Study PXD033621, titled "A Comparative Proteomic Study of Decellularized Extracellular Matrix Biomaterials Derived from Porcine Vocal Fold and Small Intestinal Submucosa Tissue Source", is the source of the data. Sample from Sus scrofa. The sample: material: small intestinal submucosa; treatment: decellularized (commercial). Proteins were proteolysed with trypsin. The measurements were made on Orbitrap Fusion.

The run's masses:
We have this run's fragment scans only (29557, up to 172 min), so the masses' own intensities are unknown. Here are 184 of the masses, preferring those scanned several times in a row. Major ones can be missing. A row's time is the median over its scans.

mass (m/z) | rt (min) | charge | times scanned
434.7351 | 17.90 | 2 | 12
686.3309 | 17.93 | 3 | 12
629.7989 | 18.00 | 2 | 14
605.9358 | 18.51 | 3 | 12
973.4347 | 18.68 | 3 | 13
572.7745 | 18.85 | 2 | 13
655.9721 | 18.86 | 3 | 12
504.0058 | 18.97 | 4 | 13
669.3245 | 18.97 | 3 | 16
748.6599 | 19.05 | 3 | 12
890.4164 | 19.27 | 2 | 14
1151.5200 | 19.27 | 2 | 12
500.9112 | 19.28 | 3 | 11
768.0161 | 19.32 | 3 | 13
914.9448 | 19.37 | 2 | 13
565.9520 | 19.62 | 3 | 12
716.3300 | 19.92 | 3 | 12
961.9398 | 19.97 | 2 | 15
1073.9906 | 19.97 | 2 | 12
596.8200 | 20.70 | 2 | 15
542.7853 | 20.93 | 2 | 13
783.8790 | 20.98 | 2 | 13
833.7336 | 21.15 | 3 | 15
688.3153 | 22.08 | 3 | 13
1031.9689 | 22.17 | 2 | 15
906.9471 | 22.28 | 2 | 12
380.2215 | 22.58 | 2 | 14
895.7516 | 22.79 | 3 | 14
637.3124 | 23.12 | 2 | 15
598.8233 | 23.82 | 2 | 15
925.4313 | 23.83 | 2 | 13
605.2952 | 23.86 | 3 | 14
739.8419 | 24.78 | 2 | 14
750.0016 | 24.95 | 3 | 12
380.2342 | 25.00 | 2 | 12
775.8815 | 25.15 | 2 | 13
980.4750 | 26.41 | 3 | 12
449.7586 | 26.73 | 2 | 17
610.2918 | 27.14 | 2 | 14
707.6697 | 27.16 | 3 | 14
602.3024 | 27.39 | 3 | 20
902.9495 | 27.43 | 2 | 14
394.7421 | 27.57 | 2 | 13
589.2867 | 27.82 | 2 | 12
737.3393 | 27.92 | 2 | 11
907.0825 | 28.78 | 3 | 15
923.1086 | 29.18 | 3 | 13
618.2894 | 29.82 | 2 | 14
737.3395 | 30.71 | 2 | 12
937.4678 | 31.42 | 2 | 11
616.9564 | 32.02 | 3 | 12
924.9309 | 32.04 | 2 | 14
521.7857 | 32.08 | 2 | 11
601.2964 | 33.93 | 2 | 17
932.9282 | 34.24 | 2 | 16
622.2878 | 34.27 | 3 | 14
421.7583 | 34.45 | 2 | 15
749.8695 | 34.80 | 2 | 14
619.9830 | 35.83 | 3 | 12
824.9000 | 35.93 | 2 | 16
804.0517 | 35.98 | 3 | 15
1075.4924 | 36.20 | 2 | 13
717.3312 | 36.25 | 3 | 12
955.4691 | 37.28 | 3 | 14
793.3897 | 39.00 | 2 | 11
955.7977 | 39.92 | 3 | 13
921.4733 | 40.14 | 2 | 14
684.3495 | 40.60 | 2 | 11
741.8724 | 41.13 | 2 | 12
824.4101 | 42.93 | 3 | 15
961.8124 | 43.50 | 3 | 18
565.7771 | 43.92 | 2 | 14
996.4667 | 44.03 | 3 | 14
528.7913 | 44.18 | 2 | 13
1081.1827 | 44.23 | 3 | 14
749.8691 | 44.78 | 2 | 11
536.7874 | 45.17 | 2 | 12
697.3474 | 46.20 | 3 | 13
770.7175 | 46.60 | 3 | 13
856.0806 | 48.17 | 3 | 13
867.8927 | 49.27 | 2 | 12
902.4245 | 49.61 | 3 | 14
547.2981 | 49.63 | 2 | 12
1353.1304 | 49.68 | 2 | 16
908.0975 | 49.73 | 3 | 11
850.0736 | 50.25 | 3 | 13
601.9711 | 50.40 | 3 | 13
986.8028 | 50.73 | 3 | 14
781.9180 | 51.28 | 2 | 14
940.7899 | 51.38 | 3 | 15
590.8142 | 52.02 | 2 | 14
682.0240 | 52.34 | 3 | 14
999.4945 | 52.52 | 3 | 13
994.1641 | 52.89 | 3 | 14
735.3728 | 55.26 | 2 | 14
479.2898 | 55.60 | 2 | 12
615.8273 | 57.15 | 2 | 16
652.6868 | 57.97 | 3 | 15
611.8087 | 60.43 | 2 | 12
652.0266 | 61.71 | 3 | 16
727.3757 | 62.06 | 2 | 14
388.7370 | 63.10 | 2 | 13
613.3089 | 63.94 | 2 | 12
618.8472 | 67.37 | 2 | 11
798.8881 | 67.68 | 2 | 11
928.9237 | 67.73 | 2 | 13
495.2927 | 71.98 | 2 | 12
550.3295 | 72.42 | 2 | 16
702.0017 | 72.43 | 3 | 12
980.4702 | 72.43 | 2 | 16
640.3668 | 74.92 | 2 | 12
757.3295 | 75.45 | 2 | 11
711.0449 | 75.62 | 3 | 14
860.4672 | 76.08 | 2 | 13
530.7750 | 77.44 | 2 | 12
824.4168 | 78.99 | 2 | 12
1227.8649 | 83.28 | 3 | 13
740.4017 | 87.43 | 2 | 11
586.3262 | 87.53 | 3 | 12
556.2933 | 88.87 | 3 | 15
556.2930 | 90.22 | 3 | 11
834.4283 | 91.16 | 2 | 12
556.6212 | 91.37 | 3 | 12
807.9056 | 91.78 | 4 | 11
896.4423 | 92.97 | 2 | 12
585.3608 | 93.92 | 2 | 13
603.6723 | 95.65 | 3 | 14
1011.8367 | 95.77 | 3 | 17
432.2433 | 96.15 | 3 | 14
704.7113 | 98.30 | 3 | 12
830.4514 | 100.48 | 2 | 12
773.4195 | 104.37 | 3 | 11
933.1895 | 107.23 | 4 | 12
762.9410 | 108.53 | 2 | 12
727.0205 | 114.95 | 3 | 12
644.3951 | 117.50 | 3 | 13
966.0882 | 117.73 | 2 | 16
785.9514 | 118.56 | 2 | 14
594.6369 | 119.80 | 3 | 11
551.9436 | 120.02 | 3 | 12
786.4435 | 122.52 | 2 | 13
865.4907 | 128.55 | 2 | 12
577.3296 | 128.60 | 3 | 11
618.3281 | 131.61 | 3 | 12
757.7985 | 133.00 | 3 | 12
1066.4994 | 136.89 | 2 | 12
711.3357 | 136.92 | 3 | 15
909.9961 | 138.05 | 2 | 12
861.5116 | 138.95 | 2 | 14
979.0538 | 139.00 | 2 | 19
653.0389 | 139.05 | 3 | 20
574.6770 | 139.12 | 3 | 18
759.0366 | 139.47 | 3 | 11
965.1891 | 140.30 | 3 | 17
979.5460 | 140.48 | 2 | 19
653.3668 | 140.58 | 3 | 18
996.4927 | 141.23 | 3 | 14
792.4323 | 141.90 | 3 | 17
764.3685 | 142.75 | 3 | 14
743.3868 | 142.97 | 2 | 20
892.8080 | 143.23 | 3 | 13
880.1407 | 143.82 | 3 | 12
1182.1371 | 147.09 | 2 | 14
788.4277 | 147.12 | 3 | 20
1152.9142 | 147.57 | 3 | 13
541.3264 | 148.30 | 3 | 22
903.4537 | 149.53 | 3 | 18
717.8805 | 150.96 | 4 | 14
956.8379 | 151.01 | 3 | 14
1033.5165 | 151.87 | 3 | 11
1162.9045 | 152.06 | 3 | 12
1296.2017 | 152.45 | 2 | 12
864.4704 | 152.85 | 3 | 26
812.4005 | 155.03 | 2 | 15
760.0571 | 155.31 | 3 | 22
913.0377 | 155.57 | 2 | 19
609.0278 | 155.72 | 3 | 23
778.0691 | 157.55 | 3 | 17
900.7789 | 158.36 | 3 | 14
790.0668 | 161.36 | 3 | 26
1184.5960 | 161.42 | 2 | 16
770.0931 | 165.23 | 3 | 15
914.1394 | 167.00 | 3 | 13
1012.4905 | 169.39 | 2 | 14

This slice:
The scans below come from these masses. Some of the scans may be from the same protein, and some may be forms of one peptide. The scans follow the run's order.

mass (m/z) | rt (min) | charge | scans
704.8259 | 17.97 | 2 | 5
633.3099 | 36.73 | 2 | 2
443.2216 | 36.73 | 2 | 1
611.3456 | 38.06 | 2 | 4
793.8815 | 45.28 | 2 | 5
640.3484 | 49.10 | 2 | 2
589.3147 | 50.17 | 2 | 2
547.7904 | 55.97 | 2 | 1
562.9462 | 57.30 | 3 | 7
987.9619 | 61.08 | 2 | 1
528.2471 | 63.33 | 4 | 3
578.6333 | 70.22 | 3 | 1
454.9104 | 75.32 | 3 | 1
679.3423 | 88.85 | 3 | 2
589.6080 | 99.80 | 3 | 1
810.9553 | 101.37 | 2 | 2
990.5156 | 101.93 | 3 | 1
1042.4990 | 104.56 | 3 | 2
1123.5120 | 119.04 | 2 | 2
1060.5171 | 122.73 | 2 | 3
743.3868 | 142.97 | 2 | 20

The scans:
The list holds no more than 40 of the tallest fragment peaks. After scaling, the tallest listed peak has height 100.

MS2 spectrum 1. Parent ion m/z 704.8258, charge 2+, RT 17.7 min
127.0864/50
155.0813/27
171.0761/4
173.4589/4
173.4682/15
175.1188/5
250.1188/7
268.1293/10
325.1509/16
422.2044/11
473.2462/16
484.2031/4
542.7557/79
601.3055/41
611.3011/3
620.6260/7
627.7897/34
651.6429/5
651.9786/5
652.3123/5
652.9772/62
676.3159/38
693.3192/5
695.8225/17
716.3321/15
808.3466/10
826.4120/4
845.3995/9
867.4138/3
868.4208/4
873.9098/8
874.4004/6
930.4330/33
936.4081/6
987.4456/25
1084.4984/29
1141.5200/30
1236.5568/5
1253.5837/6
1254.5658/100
Proposed sequence: unassigned

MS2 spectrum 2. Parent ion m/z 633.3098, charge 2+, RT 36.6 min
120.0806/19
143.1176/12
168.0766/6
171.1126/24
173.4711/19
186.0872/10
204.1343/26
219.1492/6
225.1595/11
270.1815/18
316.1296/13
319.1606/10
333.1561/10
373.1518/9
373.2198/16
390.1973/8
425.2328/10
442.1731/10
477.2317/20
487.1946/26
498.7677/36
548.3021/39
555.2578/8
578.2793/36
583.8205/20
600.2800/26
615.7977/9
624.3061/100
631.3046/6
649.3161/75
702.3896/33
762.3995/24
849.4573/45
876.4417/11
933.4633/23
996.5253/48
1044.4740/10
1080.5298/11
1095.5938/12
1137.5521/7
Proposed sequence: QGFGNIATSADGK - high
Source protein: Fibrinogen beta chain (A0A480TMT6)
Fragment matches:
204.13,y2 +GK
319.16,y3 +D
390.20,y4 +A
477.23,y5 +S
578.28,y6 +T
649.32,y7 +A
762.40,y8 +I
876.44,y9 +N
933.46,y10 +G
1080.53,y11 +F
1137.55,y12 +G
186.09,b2 +QG
333.16,b3 +F
631.30,y7-H2O
168.08,b2-H2O
316.13,b3-NH3
373.15,b4-NH3
487.19,b5-NH3
600.28,b6-NH3
1044.47,b11-H2O
624.31,precursor-H2O++
120.08,F immonium
Further peaks fit a co-eluting peptide: VAVFFSNKPTR, charge 2, m/z 633.35; its peaks: b2 171.11, b3 270.18, y3 373.22, y6 702.39, y7 849.46, y8 996.53, y9 1095.59

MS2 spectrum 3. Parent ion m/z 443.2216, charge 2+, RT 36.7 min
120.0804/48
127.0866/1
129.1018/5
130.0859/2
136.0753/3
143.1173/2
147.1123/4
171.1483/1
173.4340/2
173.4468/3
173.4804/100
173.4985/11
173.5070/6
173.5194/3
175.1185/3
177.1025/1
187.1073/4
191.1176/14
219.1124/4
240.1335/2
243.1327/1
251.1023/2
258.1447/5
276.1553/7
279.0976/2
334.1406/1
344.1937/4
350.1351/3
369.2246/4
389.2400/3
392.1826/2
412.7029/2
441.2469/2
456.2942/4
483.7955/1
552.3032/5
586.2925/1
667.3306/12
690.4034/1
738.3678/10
Proposed sequence: FAS[+27.9949]YIEK - fairly high
Source protein: Glial fibrillary acidic protein (A0A8D0NNR1)
Fragment matches:
147.11,y1 +K
276.16,y2 +E
389.24,y3 +I
552.30,y4 +Y
667.33,y5 +S[+27.9949]
738.37,y6 +A
219.11,b2 +FA
334.14,b3 +S[+27.9949]
129.10,y1-H2O
130.09,y1-NH3
258.14,y2-H2O
191.12,a2
243.13,internal IE
251.10,internal S[+27.9949]Y-CO
279.10,internal S[+27.9949]Y
350.14,internal AS[+27.9949]Y
392.18,internal S[+27.9949]YI
120.08,F immonium
136.08,Y immonium

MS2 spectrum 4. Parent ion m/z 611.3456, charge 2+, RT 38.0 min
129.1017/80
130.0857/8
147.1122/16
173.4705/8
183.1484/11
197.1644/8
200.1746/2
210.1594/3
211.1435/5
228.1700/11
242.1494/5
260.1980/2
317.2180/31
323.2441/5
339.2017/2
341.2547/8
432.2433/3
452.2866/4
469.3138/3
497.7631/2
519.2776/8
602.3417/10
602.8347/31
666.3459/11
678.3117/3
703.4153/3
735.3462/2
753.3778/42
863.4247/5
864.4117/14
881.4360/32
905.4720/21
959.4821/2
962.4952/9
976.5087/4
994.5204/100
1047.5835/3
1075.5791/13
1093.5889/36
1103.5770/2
Proposed sequence: KVLQSFSDGLK - high
Source protein: Hemoglobin subunit beta (HBB, P02067) (or a close relative)
Fragment matches:
147.11,y1 +K
260.20,y2 +L
317.22,y3 +G
432.24,y4 +D
519.28,y5 +S
666.35,y6 +F
753.38,y7 +S
881.44,y8 +Q
994.52,y9 +L
497.76,y9++
1093.59,y10 +V
228.17,b2 +KV
341.25,b3 +L
469.31,b4 +Q
703.42,b6 +SF
905.47,b8 +SD
962.50,b9 +G
1075.58,b10 +L
129.10,y1-H2O
130.09,y1-NH3
863.42,y8-H2O
864.41,y8-NH3
976.51,y9-H2O
210.16,b2-H2O
211.14,b2-NH3
323.24,b3-H2O
452.29,b4-NH3
200.17,a2
1047.58,a10
602.34,precursor-H2O++
602.83,precursor-NH3++
242.15,internal LQ

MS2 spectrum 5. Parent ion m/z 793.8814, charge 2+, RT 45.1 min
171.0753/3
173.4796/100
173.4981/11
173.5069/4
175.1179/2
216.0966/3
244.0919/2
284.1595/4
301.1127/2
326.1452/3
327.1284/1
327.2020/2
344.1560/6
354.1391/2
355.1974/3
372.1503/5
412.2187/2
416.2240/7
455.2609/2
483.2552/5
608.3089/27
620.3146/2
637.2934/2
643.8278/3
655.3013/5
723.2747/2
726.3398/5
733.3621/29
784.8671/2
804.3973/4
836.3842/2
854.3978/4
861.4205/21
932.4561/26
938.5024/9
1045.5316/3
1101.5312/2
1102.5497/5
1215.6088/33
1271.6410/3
Proposed sequence: unidentified

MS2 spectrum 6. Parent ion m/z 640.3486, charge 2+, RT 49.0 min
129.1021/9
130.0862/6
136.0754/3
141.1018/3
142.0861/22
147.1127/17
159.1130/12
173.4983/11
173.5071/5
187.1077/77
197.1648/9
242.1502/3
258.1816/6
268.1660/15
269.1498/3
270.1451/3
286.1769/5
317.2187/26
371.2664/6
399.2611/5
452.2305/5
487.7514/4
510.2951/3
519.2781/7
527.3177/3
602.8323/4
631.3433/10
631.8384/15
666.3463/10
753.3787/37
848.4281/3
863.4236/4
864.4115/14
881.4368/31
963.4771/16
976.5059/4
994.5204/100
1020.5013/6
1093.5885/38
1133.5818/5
Against scan 4, this peptide measures about 58.01 Da heavier. The peaks in common include that scan's y1, y3, y5, y6, y7, y8, y9 and y10. Moved by the same mass: that scan's b2 to 286.18, b3 to 399.26, b4 to 527.32, b8 to 963.48, b9 to 1020.50.
Proposed sequence: K[+58.0055]VLQSFSDGLK - medium
Source protein: Hemoglobin subunit beta (HBB, P02067) (or a close relative), if the peptide is right
Fragment matches:
147.11,y1 +K
317.22,y3 +GL
519.28,y5 +SD
666.35,y6 +F
753.38,y7 +S
881.44,y8 +Q
994.52,y9 +L
1093.59,y10 +V
286.18,b2 +K[+58.0055]V
399.26,b3 +L
527.32,b4 +Q
963.48,b8
1020.50,b9 +G
1133.58,b10 +L
129.10,y1-H2O
130.09,y1-NH3
863.42,y8-H2O
864.41,y8-NH3
976.51,y9-H2O
268.17,b2-H2O
269.15,b2-NH3
510.30,b4-NH3
159.11,a1
258.18,a2
371.27,a3
631.34,precursor-H2O++
631.84,precursor-NH3++
242.15,internal LQ

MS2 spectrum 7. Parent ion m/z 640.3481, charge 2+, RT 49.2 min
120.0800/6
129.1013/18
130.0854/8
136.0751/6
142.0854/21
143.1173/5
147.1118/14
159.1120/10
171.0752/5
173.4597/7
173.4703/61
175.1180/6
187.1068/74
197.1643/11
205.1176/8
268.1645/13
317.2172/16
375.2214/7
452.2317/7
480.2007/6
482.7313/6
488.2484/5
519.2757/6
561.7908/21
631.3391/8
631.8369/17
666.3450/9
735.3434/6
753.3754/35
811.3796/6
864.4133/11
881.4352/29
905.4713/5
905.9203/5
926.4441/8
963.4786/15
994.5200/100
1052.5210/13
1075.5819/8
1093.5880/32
Compared with scan 4, this peptide measures about 58.01 Da heavier. Recurring here: scan 4's y1, y3, y5, y6, y7, y8, y9 and y10. Moved by the same mass: that scan's b8 to 963.48.
Proposed sequence: K[+58.0055]VLQSFSDGLK - medium
Source protein: Hemoglobin subunit beta (HBB, P02067) (or a close relative), if the peptide is right
Fragment matches:
147.11,y1 +K
317.22,y3 +GL
519.28,y5 +SD
666.35,y6 +F
753.38,y7 +S
881.44,y8 +Q
994.52,y9 +L
1093.59,y10 +V
963.48,b8
129.10,y1-H2O
130.09,y1-NH3
864.41,y8-NH3
1075.58,y10-H2O
268.16,b2-H2O
159.11,a1
631.34,precursor-H2O++
631.84,precursor-NH3++
120.08,F immonium

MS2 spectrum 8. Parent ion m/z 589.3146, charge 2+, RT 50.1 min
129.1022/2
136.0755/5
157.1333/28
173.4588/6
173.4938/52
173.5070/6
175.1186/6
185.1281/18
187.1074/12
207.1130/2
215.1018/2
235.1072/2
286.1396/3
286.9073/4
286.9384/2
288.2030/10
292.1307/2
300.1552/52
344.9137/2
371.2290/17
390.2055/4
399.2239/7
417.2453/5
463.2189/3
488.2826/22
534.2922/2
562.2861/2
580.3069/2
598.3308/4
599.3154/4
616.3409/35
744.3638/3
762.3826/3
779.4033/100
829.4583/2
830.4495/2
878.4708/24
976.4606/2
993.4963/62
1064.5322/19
Proposed sequence: LADVYQAELR - high
Source protein: Glial fibrillary acidic protein (A0A8D0NNR1)
Fragment matches:
175.12,y1 +R
288.20,y2 +L
417.25,y3 +E
488.28,y4 +A
616.34,y5 +Q
779.40,y6 +Y
390.21,y6++
878.47,y7 +V
993.50,y8 +D
1064.53,y9 +A
185.13,b2 +LA
300.16,b3 +D
399.22,b4 +V
562.29,b5 +Y
598.33,y5-H2O
599.32,y5-NH3
762.38,y6-NH3
157.13,a2
371.23,a4
534.29,a5
580.31,precursor-H2O++
187.11,internal DV-CO
215.10,internal DV
286.14,internal ADV
292.13,internal YQ
136.08,Y immonium

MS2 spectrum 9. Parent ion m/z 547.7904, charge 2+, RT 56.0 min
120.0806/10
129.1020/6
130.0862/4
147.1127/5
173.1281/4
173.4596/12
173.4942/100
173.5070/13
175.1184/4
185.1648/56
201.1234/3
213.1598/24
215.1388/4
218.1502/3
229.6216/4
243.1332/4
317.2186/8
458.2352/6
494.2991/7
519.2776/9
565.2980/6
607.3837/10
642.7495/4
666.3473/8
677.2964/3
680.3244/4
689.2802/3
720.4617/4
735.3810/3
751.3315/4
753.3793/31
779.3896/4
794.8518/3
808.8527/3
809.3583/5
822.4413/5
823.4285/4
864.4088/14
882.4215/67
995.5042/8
Relative to scan 4, this peptide measures about 127.11 Da lighter. Shared peaks include scan 4's y1, y3, y5, y6 and y7.
Proposed sequence: VLQ[+0.9840]SFSDGLK - high
Source protein: Hemoglobin subunit beta (HBB, P02067) (or a close relative)
Fragment matches:
147.11,y1 +K
317.22,y3 +GL
519.28,y5 +SD
666.35,y6 +F
753.38,y7 +S
882.42,y8 +Q[+0.9840]
995.50,y9 +L
213.16,b2 +VL
129.10,y1-H2O
130.09,y1-NH3
864.41,y8-H2O
185.16,a2
215.14,internal LQ[+0.9840]-CO
243.13,internal LQ[+0.9840]
120.08,F immonium

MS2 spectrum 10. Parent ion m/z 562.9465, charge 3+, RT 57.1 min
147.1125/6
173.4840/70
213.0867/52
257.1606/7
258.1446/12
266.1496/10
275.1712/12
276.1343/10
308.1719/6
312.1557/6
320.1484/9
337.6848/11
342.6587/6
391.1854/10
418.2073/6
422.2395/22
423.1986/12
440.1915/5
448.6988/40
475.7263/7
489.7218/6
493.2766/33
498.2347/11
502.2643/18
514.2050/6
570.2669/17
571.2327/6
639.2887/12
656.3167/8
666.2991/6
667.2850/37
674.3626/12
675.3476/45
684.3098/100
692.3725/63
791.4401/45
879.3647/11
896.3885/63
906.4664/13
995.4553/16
Proposed sequence: LGHDFNPDVQAAFQK - high
Source protein: Hemoglobin subunit beta (HBB, P02067) (or a close relative)
Fragment matches:
147.11,y1 +K
275.17,y2 +Q
422.24,y3 +F
493.28,y4 +A
692.37,y6 +QA
791.44,y7 +V
906.47,y8 +D
502.26,y9++ +P
308.17,b3 +LGH
423.20,b4 +D
570.27,b5 +F
684.31,b6 +N
342.66,b6++
391.19,b7++ +P
896.39,b8 +D
448.70,b8++
995.46,b9 +V
498.23,b9++
257.16,y2-H2O
258.14,y2-NH3
675.35,y6-NH3
666.30,b6-H2O
667.29,b6-NH3
879.36,b8-NH3
489.72,b9-NH3++
656.32,a6
213.09,internal PD
276.13,internal FQ
312.16,internal PDV
418.21,internal QAAF
514.21,internal HDFN

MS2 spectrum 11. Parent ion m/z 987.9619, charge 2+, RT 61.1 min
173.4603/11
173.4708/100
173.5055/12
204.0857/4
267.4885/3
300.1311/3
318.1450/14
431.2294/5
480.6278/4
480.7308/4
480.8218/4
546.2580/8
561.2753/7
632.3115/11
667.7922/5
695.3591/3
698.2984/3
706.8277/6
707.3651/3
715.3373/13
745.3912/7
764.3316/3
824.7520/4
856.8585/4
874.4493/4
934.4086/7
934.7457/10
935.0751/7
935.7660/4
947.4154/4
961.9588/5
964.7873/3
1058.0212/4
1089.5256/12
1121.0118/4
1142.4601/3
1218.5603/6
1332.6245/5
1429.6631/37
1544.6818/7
Proposed sequence: VW[+31.9898]LDPNETNEIANANSR - fairly high
Source protein: Large ribosomal subunit protein eL19 (A0A8D1PHA0)
Fragment matches:
561.28,y5
632.31,y6 +A
745.39,y7 +I
874.45,y8 +E
1089.53,y10 +TN
1218.56,y11 +E
1332.62,y12 +N
1429.66,y13 +P
715.34,y13++
1544.68,y14 +D
318.15,b2 +VW[+31.9898]
431.23,b3 +L
546.26,b4 +D
706.83,y13-NH3++
764.33,y14-NH3++
300.13,b2-H2O

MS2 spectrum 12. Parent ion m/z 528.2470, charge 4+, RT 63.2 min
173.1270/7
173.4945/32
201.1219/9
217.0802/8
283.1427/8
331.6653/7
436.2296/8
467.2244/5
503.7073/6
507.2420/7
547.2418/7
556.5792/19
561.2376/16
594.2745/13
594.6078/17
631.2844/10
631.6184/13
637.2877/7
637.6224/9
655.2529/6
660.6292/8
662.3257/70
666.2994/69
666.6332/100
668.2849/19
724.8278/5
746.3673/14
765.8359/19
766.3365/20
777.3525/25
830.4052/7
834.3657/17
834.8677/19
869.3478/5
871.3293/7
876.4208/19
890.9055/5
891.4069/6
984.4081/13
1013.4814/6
Proposed sequence: LSELHC[+58.0055]DQLHVDPENFR - high
Source protein: Hemoglobin subunit beta (HBB, P02067) (or a close relative)
Fragment matches:
436.23,y3 +NFR
283.14,y4++ +E
662.33,y5 +P
331.67,y5++
777.35,y6 +D
876.42,y7 +V
1013.48,y8 +H
507.24,y8++
765.84,y12++
834.37,y13++ +H
556.58,y13+++
890.91,y14++ +L
594.27,y14+++
637.29,y15+++ +E
666.30,y16+++ +S
201.12,b2 +LS
984.41,b8
724.83,b12++
173.13,a2
217.08,internal SE
467.22,internal SELH
594.61,y14+++ M+1
637.62,y15+++ M+1
666.63,y16+++ M+1
766.34,y12++ M+1
834.87,y13++ M+1
891.41,y14++ M+1

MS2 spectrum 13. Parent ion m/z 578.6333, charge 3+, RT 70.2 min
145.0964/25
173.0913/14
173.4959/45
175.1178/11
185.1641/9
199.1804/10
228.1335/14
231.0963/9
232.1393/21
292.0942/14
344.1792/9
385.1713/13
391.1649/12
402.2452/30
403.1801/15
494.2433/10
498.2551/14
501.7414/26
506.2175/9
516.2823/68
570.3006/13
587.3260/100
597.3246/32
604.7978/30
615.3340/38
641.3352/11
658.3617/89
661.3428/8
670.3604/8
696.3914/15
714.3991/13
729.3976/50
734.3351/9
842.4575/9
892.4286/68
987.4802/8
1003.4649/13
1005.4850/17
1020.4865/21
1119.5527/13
Proposed sequence: TATEIVVQM[+31.9898]AAANGIGR - fairly high
Source protein: Phosphoglucomutase 5 (PGM5, A0A4X1W5I4)
Fragment matches:
175.12,y1 +R
232.14,y2 +G
402.25,y4 +GI
516.28,y5 +N
587.33,y6 +A
658.36,y7 +A
729.40,y8 +A
892.43,y9 +M[+31.9898]
1020.49,y10 +Q
1119.55,y11 +V
173.09,b2 +TA
403.18,b4 +TE
615.33,b6 +IV
714.40,b7 +V
842.46,b8 +Q
1005.49,b9 +M[+31.9898]
570.30,y6-NH3
641.34,y7-NH3
1003.46,y10-NH3
385.17,b4-H2O
498.26,b5-H2O
597.32,b6-H2O
696.39,b7-H2O
987.48,b9-H2O
145.10,a2
228.13,internal VQ
231.10,internal TE
292.09,internal QM[+31.9898]
344.18,internal TEI
391.16,internal VQM[+31.9898]

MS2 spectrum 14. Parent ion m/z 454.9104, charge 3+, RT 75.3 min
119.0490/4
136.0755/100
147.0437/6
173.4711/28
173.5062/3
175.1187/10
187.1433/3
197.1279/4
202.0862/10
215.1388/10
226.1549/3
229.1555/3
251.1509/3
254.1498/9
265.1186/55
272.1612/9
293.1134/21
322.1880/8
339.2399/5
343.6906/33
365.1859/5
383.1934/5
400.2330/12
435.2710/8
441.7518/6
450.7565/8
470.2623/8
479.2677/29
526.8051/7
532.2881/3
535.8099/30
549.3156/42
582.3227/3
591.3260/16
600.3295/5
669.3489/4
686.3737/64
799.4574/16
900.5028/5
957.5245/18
Proposed sequence: YELGTIHNLFR - high
Source protein: Serpin family D member 1 (SERPIND1, A0A8D0JJ69)
Fragment matches:
175.12,y1 +R
322.19,y2 +F
435.27,y3 +L
549.32,y4 +N
686.37,y5 +H
343.69,y5++
799.46,y6 +I
400.23,y6++
900.50,y7 +T
450.76,y7++
957.52,y8 +G
479.27,y8++
535.81,y9++ +L
600.33,y10++ +E
293.11,b2 +YE
532.29,y4-NH3
669.35,y5-NH3
441.75,y7-H2O++
470.26,y8-H2O++
526.81,y9-H2O++
591.33,y10-H2O++
265.12,a2
187.14,internal TI-CO
197.13,internal TI-H2O
215.14,internal TI
251.15,internal IH
254.15,internal LGT-H2O
272.16,internal LGT
136.08,Y immonium

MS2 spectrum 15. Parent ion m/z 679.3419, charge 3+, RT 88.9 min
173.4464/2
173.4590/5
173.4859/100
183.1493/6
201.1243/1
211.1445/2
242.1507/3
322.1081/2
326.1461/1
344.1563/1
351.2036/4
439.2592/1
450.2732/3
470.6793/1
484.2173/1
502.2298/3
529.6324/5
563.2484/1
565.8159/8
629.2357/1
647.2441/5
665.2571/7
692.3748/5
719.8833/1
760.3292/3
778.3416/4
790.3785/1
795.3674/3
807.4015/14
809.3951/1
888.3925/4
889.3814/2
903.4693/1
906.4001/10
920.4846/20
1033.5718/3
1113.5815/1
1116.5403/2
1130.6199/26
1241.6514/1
Proposed sequence: AGGSASAM[+31.9898]LQPLLDNQVGFK - fairly high
Source protein: Proteasome subunit beta (A0A480LMY7)
Fragment matches:
351.20,y3 +GFK
450.27,y4 +V
692.37,y6 +NQ
807.40,y7 +D
920.48,y8 +L
1033.57,y9 +L
1130.62,y10 +P
565.82,y10++
344.16,b5
502.23,b7 +SA
665.26,b8 +M[+31.9898]
778.34,b9 +L
906.40,b10 +Q
1116.54,b12 +PL
790.38,y7-NH3
1241.65,y11-NH3
326.15,b5-H2O
484.22,b7-H2O
647.24,b8-H2O
760.33,b9-H2O
888.39,b10-H2O
889.38,b10-NH3
183.15,internal PL-CO
211.14,internal PL
242.15,internal LQ
322.11,internal SAM[+31.9898]
439.26,internal PLLD

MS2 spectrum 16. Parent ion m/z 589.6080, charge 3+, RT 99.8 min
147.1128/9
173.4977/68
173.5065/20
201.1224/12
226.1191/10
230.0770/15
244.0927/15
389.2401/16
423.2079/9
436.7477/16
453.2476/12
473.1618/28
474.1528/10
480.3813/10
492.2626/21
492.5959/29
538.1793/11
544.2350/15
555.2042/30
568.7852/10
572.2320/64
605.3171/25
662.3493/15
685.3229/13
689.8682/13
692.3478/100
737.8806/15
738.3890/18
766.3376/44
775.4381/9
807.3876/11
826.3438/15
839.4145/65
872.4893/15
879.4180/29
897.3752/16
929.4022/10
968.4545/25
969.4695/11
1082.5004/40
Proposed sequence: DNENVINEFSSELEK - high
Source protein: Fibrinogen beta chain (A0A480TMT6)
Fragment matches:
147.11,y1 +K
389.24,y3 +LE
605.32,y5 +SE
692.35,y6 +S
839.41,y7 +F
968.45,y8 +E
1082.50,y9 +N
230.08,b2 +DN
473.16,b4 +EN
572.23,b5 +V
555.20,b5-NH3
544.24,a5
244.09,internal NE

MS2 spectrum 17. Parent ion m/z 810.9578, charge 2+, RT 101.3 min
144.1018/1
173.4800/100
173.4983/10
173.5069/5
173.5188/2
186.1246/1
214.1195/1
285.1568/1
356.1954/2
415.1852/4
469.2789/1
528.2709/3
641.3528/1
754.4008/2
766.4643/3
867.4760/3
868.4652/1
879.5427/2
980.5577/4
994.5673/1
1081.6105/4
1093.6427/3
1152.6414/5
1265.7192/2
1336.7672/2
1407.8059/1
Proposed sequence: NVAALASDLPNLGPLR - high
Source protein: Stabilin 1 (STAB1, A0A8D1P0C5)
Fragment matches:
766.46,y7
879.54,y8 +L
994.57,y9 +D
1081.61,y10 +S
1152.64,y11 +A
1265.72,y12 +L
1336.77,y13 +A
1407.81,y14 +A
214.12,b2 +NV
285.16,b3 +A
356.20,b4 +A
469.28,b5 +L
186.12,a2

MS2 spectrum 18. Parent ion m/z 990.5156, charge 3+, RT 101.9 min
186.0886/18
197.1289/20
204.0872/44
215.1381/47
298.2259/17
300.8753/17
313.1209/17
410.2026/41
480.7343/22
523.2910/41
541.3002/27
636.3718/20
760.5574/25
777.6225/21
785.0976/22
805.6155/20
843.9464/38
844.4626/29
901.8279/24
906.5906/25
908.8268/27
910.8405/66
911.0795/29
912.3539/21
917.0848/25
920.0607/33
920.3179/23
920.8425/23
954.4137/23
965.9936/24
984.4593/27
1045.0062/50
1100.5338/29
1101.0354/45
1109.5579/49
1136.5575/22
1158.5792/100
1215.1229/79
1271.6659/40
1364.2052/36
Proposed sequence: EIGQLIVQSAEDPEKSDSQVIQDISLK - fairly high
Source protein: DENN domain containing 10 (DENND10, A0A4X1SXC8)
Fragment matches:
843.95,y15++
965.99,y17++ +ED
1045.01,y19++ +SA
1158.58,y21++ +VQ
1215.12,y22++ +I
1271.67,y23++ +L
1364.21,y25++ +GQ
541.30,b5
1100.53,y20-NH3++
410.20,b4-H2O
523.29,b5-H2O
636.37,b6-H2O
215.14,a2
186.09,internal GQ
1101.04,y20-NH3++ M+1

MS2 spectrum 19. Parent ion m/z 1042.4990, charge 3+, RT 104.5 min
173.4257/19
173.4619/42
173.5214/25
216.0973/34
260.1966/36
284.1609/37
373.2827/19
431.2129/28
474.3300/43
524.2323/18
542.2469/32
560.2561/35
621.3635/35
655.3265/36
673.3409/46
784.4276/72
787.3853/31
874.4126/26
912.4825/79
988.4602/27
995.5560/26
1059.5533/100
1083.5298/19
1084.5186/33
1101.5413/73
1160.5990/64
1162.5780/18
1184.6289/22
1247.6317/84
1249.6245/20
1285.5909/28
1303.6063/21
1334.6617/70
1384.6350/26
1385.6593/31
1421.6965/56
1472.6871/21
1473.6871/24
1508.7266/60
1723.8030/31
Proposed sequence: TSIEELNSNIDSVSQSSSSTFQYM[+15.9949]TLLK - high
Source protein: Fibrinogen beta chain (A0A480TMT6)
Fragment matches:
260.20,y2 +LK
373.28,y3 +L
474.33,y4 +T
621.36,y5 +M[+15.9949]
784.43,y6 +Y
912.48,y7 +Q
1059.55,y8 +F
1160.60,y9 +T
1247.63,y10 +S
1334.66,y11 +S
1421.70,y12 +S
1508.73,y13 +S
1723.80,y15 +SQ
431.21,b4
560.26,b5 +E
673.34,b6 +L
787.39,b7 +N
874.41,b8 +S
988.46,b9 +N
1101.54,b10 +I
1303.61,b12 +DS
995.56,y8-CH4SO
284.16,b3-H2O
542.25,b5-H2O
655.33,b6-H2O
1083.53,b10-H2O
1084.52,b10-NH3
1285.59,b12-H2O
1472.69,b14-NH3
216.10,internal SQ
1473.69,b14-NH3 M+1

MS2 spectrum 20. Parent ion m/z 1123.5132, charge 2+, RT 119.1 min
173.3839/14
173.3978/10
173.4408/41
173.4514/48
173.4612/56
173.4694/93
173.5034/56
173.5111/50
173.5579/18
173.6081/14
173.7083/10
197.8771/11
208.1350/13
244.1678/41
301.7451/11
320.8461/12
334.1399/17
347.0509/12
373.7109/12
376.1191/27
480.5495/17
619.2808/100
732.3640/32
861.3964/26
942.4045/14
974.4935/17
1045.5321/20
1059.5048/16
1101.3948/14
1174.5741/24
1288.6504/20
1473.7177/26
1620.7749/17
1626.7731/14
Proposed sequence: EYFGEFGEIEAIELPM[+31.9898]DPK - fairly high
Source protein: Heterogeneous nuclear ribonucleoprotein A/B (A0A8D0PR12)
Fragment matches:
244.17,y2 +PK
619.28,y5 +PM[+31.9898]D
732.36,y6 +L
974.49,y8 +IE
1045.53,y9 +A
1174.57,y10 +E
1473.72,y13 +GEI
334.14,internal FGE
376.12,internal PM[+31.9898]D

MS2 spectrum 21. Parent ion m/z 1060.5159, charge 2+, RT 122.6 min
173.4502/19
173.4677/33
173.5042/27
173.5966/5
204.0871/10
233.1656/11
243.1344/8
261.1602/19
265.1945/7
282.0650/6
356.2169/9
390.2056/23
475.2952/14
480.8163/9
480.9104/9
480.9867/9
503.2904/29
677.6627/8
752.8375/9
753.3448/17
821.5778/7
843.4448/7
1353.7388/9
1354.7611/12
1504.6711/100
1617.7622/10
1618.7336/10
Proposed sequence: FLELLP[+15.9949]NDSDYYNM[+15.9949]LLK - very low
Source protein: AP complex subunit beta (AP2B1, A0A8D1RIH7), if the peptide is right
Fragment matches:
1504.67,y12
752.84,y12++
1617.76,y13 +L
261.16,b2 +FL
390.21,b3 +E
503.29,b4 +L
233.17,a2
475.30,a4
243.13,internal LE
753.34,y12++ M+1

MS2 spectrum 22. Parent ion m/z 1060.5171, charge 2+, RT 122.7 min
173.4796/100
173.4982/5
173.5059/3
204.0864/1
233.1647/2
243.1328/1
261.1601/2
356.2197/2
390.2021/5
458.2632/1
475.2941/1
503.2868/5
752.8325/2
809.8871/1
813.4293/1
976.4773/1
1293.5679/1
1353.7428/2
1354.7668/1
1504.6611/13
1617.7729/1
Proposed sequence: FLELLPNDSDYYNM[+31.9898]LLK - very low
Source protein: AP complex subunit beta (AP2B1, A0A8D1RIH7), if the peptide is right
Fragment matches:
976.48,y7
1293.57,y10 +DSD
1504.66,y12 +PN
752.83,y12++
261.16,b2 +FL
390.20,b3 +E
503.29,b4 +L
233.16,a2
475.29,a4
356.22,internal LEL

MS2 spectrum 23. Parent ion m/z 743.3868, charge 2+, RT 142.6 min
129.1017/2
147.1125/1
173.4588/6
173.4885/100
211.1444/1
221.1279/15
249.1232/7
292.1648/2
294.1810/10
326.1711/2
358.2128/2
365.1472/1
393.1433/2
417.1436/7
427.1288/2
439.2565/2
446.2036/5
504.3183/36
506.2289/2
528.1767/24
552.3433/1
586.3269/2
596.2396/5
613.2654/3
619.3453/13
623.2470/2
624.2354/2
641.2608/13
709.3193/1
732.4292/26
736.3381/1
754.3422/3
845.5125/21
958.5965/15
Proposed sequence: TFC[+47.9847]QLILDPIFK - fairly high
Source protein: Elongation factor 2 (A0A8D1M3L4)
Fragment matches:
147.11,y1 +K
294.18,y2 +F
504.32,y4 +PI
619.35,y5 +D
732.43,y6 +L
845.51,y7 +I
958.60,y8 +L
249.12,b2 +TF
528.18,b4 +C[+47.9847]Q
641.26,b5 +L
754.34,b6 +I
129.10,y1-H2O
623.25,b5-H2O
624.24,b5-NH3
736.34,b6-H2O
221.13,a2
613.27,a5
211.14,internal PI
326.17,internal LDP
358.21,internal PIF
393.14,internal C[+47.9847]QL
427.13,internal FC[+47.9847]Q
439.26,internal ILDP
506.23,internal C[+47.9847]QLI

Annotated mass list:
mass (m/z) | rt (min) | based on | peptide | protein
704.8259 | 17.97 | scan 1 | unknown | -
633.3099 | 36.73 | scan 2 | QGFGNIATSADGK | Fibrinogen beta chain (A0A480TMT6)
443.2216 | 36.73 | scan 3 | FAS[+27.9949]YIEK | Glial fibrillary acidic protein (A0A8D0NNR1)
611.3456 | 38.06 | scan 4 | KVLQSFSDGLK | HBB (or a close relative)
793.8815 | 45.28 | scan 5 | unknown | -
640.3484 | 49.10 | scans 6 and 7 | K[+58.0055]VLQSFSDGLK (uncertain) | HBB (or a close relative), if the peptide is right
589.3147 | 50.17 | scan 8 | LADVYQAELR | Glial fibrillary acidic protein (A0A8D0NNR1)
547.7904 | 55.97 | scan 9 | VLQ[+0.9840]SFSDGLK | HBB (or a close relative)
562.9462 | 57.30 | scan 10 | LGHDFNPDVQAAFQK | HBB (or a close relative)
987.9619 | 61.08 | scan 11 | VW[+31.9898]LDPNETNEIANANSR | Large ribosomal subunit protein eL19 (A0A8D1PHA0)
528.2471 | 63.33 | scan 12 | LSELHC[+58.0055]DQLHVDPENFR | HBB (or a close relative)
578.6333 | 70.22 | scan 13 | TATEIVVQM[+31.9898]AAANGIGR | PGM5
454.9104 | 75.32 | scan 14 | YELGTIHNLFR | SERPIND1
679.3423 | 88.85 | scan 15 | AGGSASAM[+31.9898]LQPLLDNQVGFK | Proteasome subunit beta (A0A480LMY7)
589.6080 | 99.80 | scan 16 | DNENVINEFSSELEK | Fibrinogen beta chain (A0A480TMT6)
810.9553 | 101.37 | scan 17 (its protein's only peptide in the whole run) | NVAALASDLPNLGPLR | STAB1 (rests on one peptide)
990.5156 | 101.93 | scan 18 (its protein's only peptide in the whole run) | EIGQLIVQSAEDPEKSDSQVIQDISLK | DENND10 (rests on one peptide)
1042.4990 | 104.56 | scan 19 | TSIEELNSNIDSVSQSSSSTFQYM[+15.9949]TLLK | Fibrinogen beta chain (A0A480TMT6)
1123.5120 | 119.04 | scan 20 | EYFGEFGEIEAIELPM[+31.9898]DPK | Heterogeneous nuclear ribonucleoprotein A/B (A0A8D0PR12)
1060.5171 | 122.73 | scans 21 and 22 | FLELLPNDSDYYNM[+31.9898]LLK (only a guess) | AP2B1, if the peptide is right
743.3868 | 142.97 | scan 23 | TFC[+47.9847]QLILDPIFK | Elongation factor 2 (A0A8D1M3L4)

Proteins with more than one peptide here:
- Scans 2, 16 and 19: 3 peptides of Fibrinogen beta chain (A0A480TMT6). These scans cover residues 129-156, 168-182 and 305-317 of its 495 residues.
- Scans 3 and 8: 2 peptides of Glial fibrillary acidic protein (A0A8D0NNR1). These scans cover residues 76-82 and 108-117 of its 480 residues.
- Scans 4, 9, 10 and 12: 4 peptides of Hemoglobin subunit beta (HBB, P02067). These scans cover residues 67-77, 89-105 and 119-133 of its 147 residues. 1 of the peptides could also come from a close relative. Scans 6 and 7 may belong here too.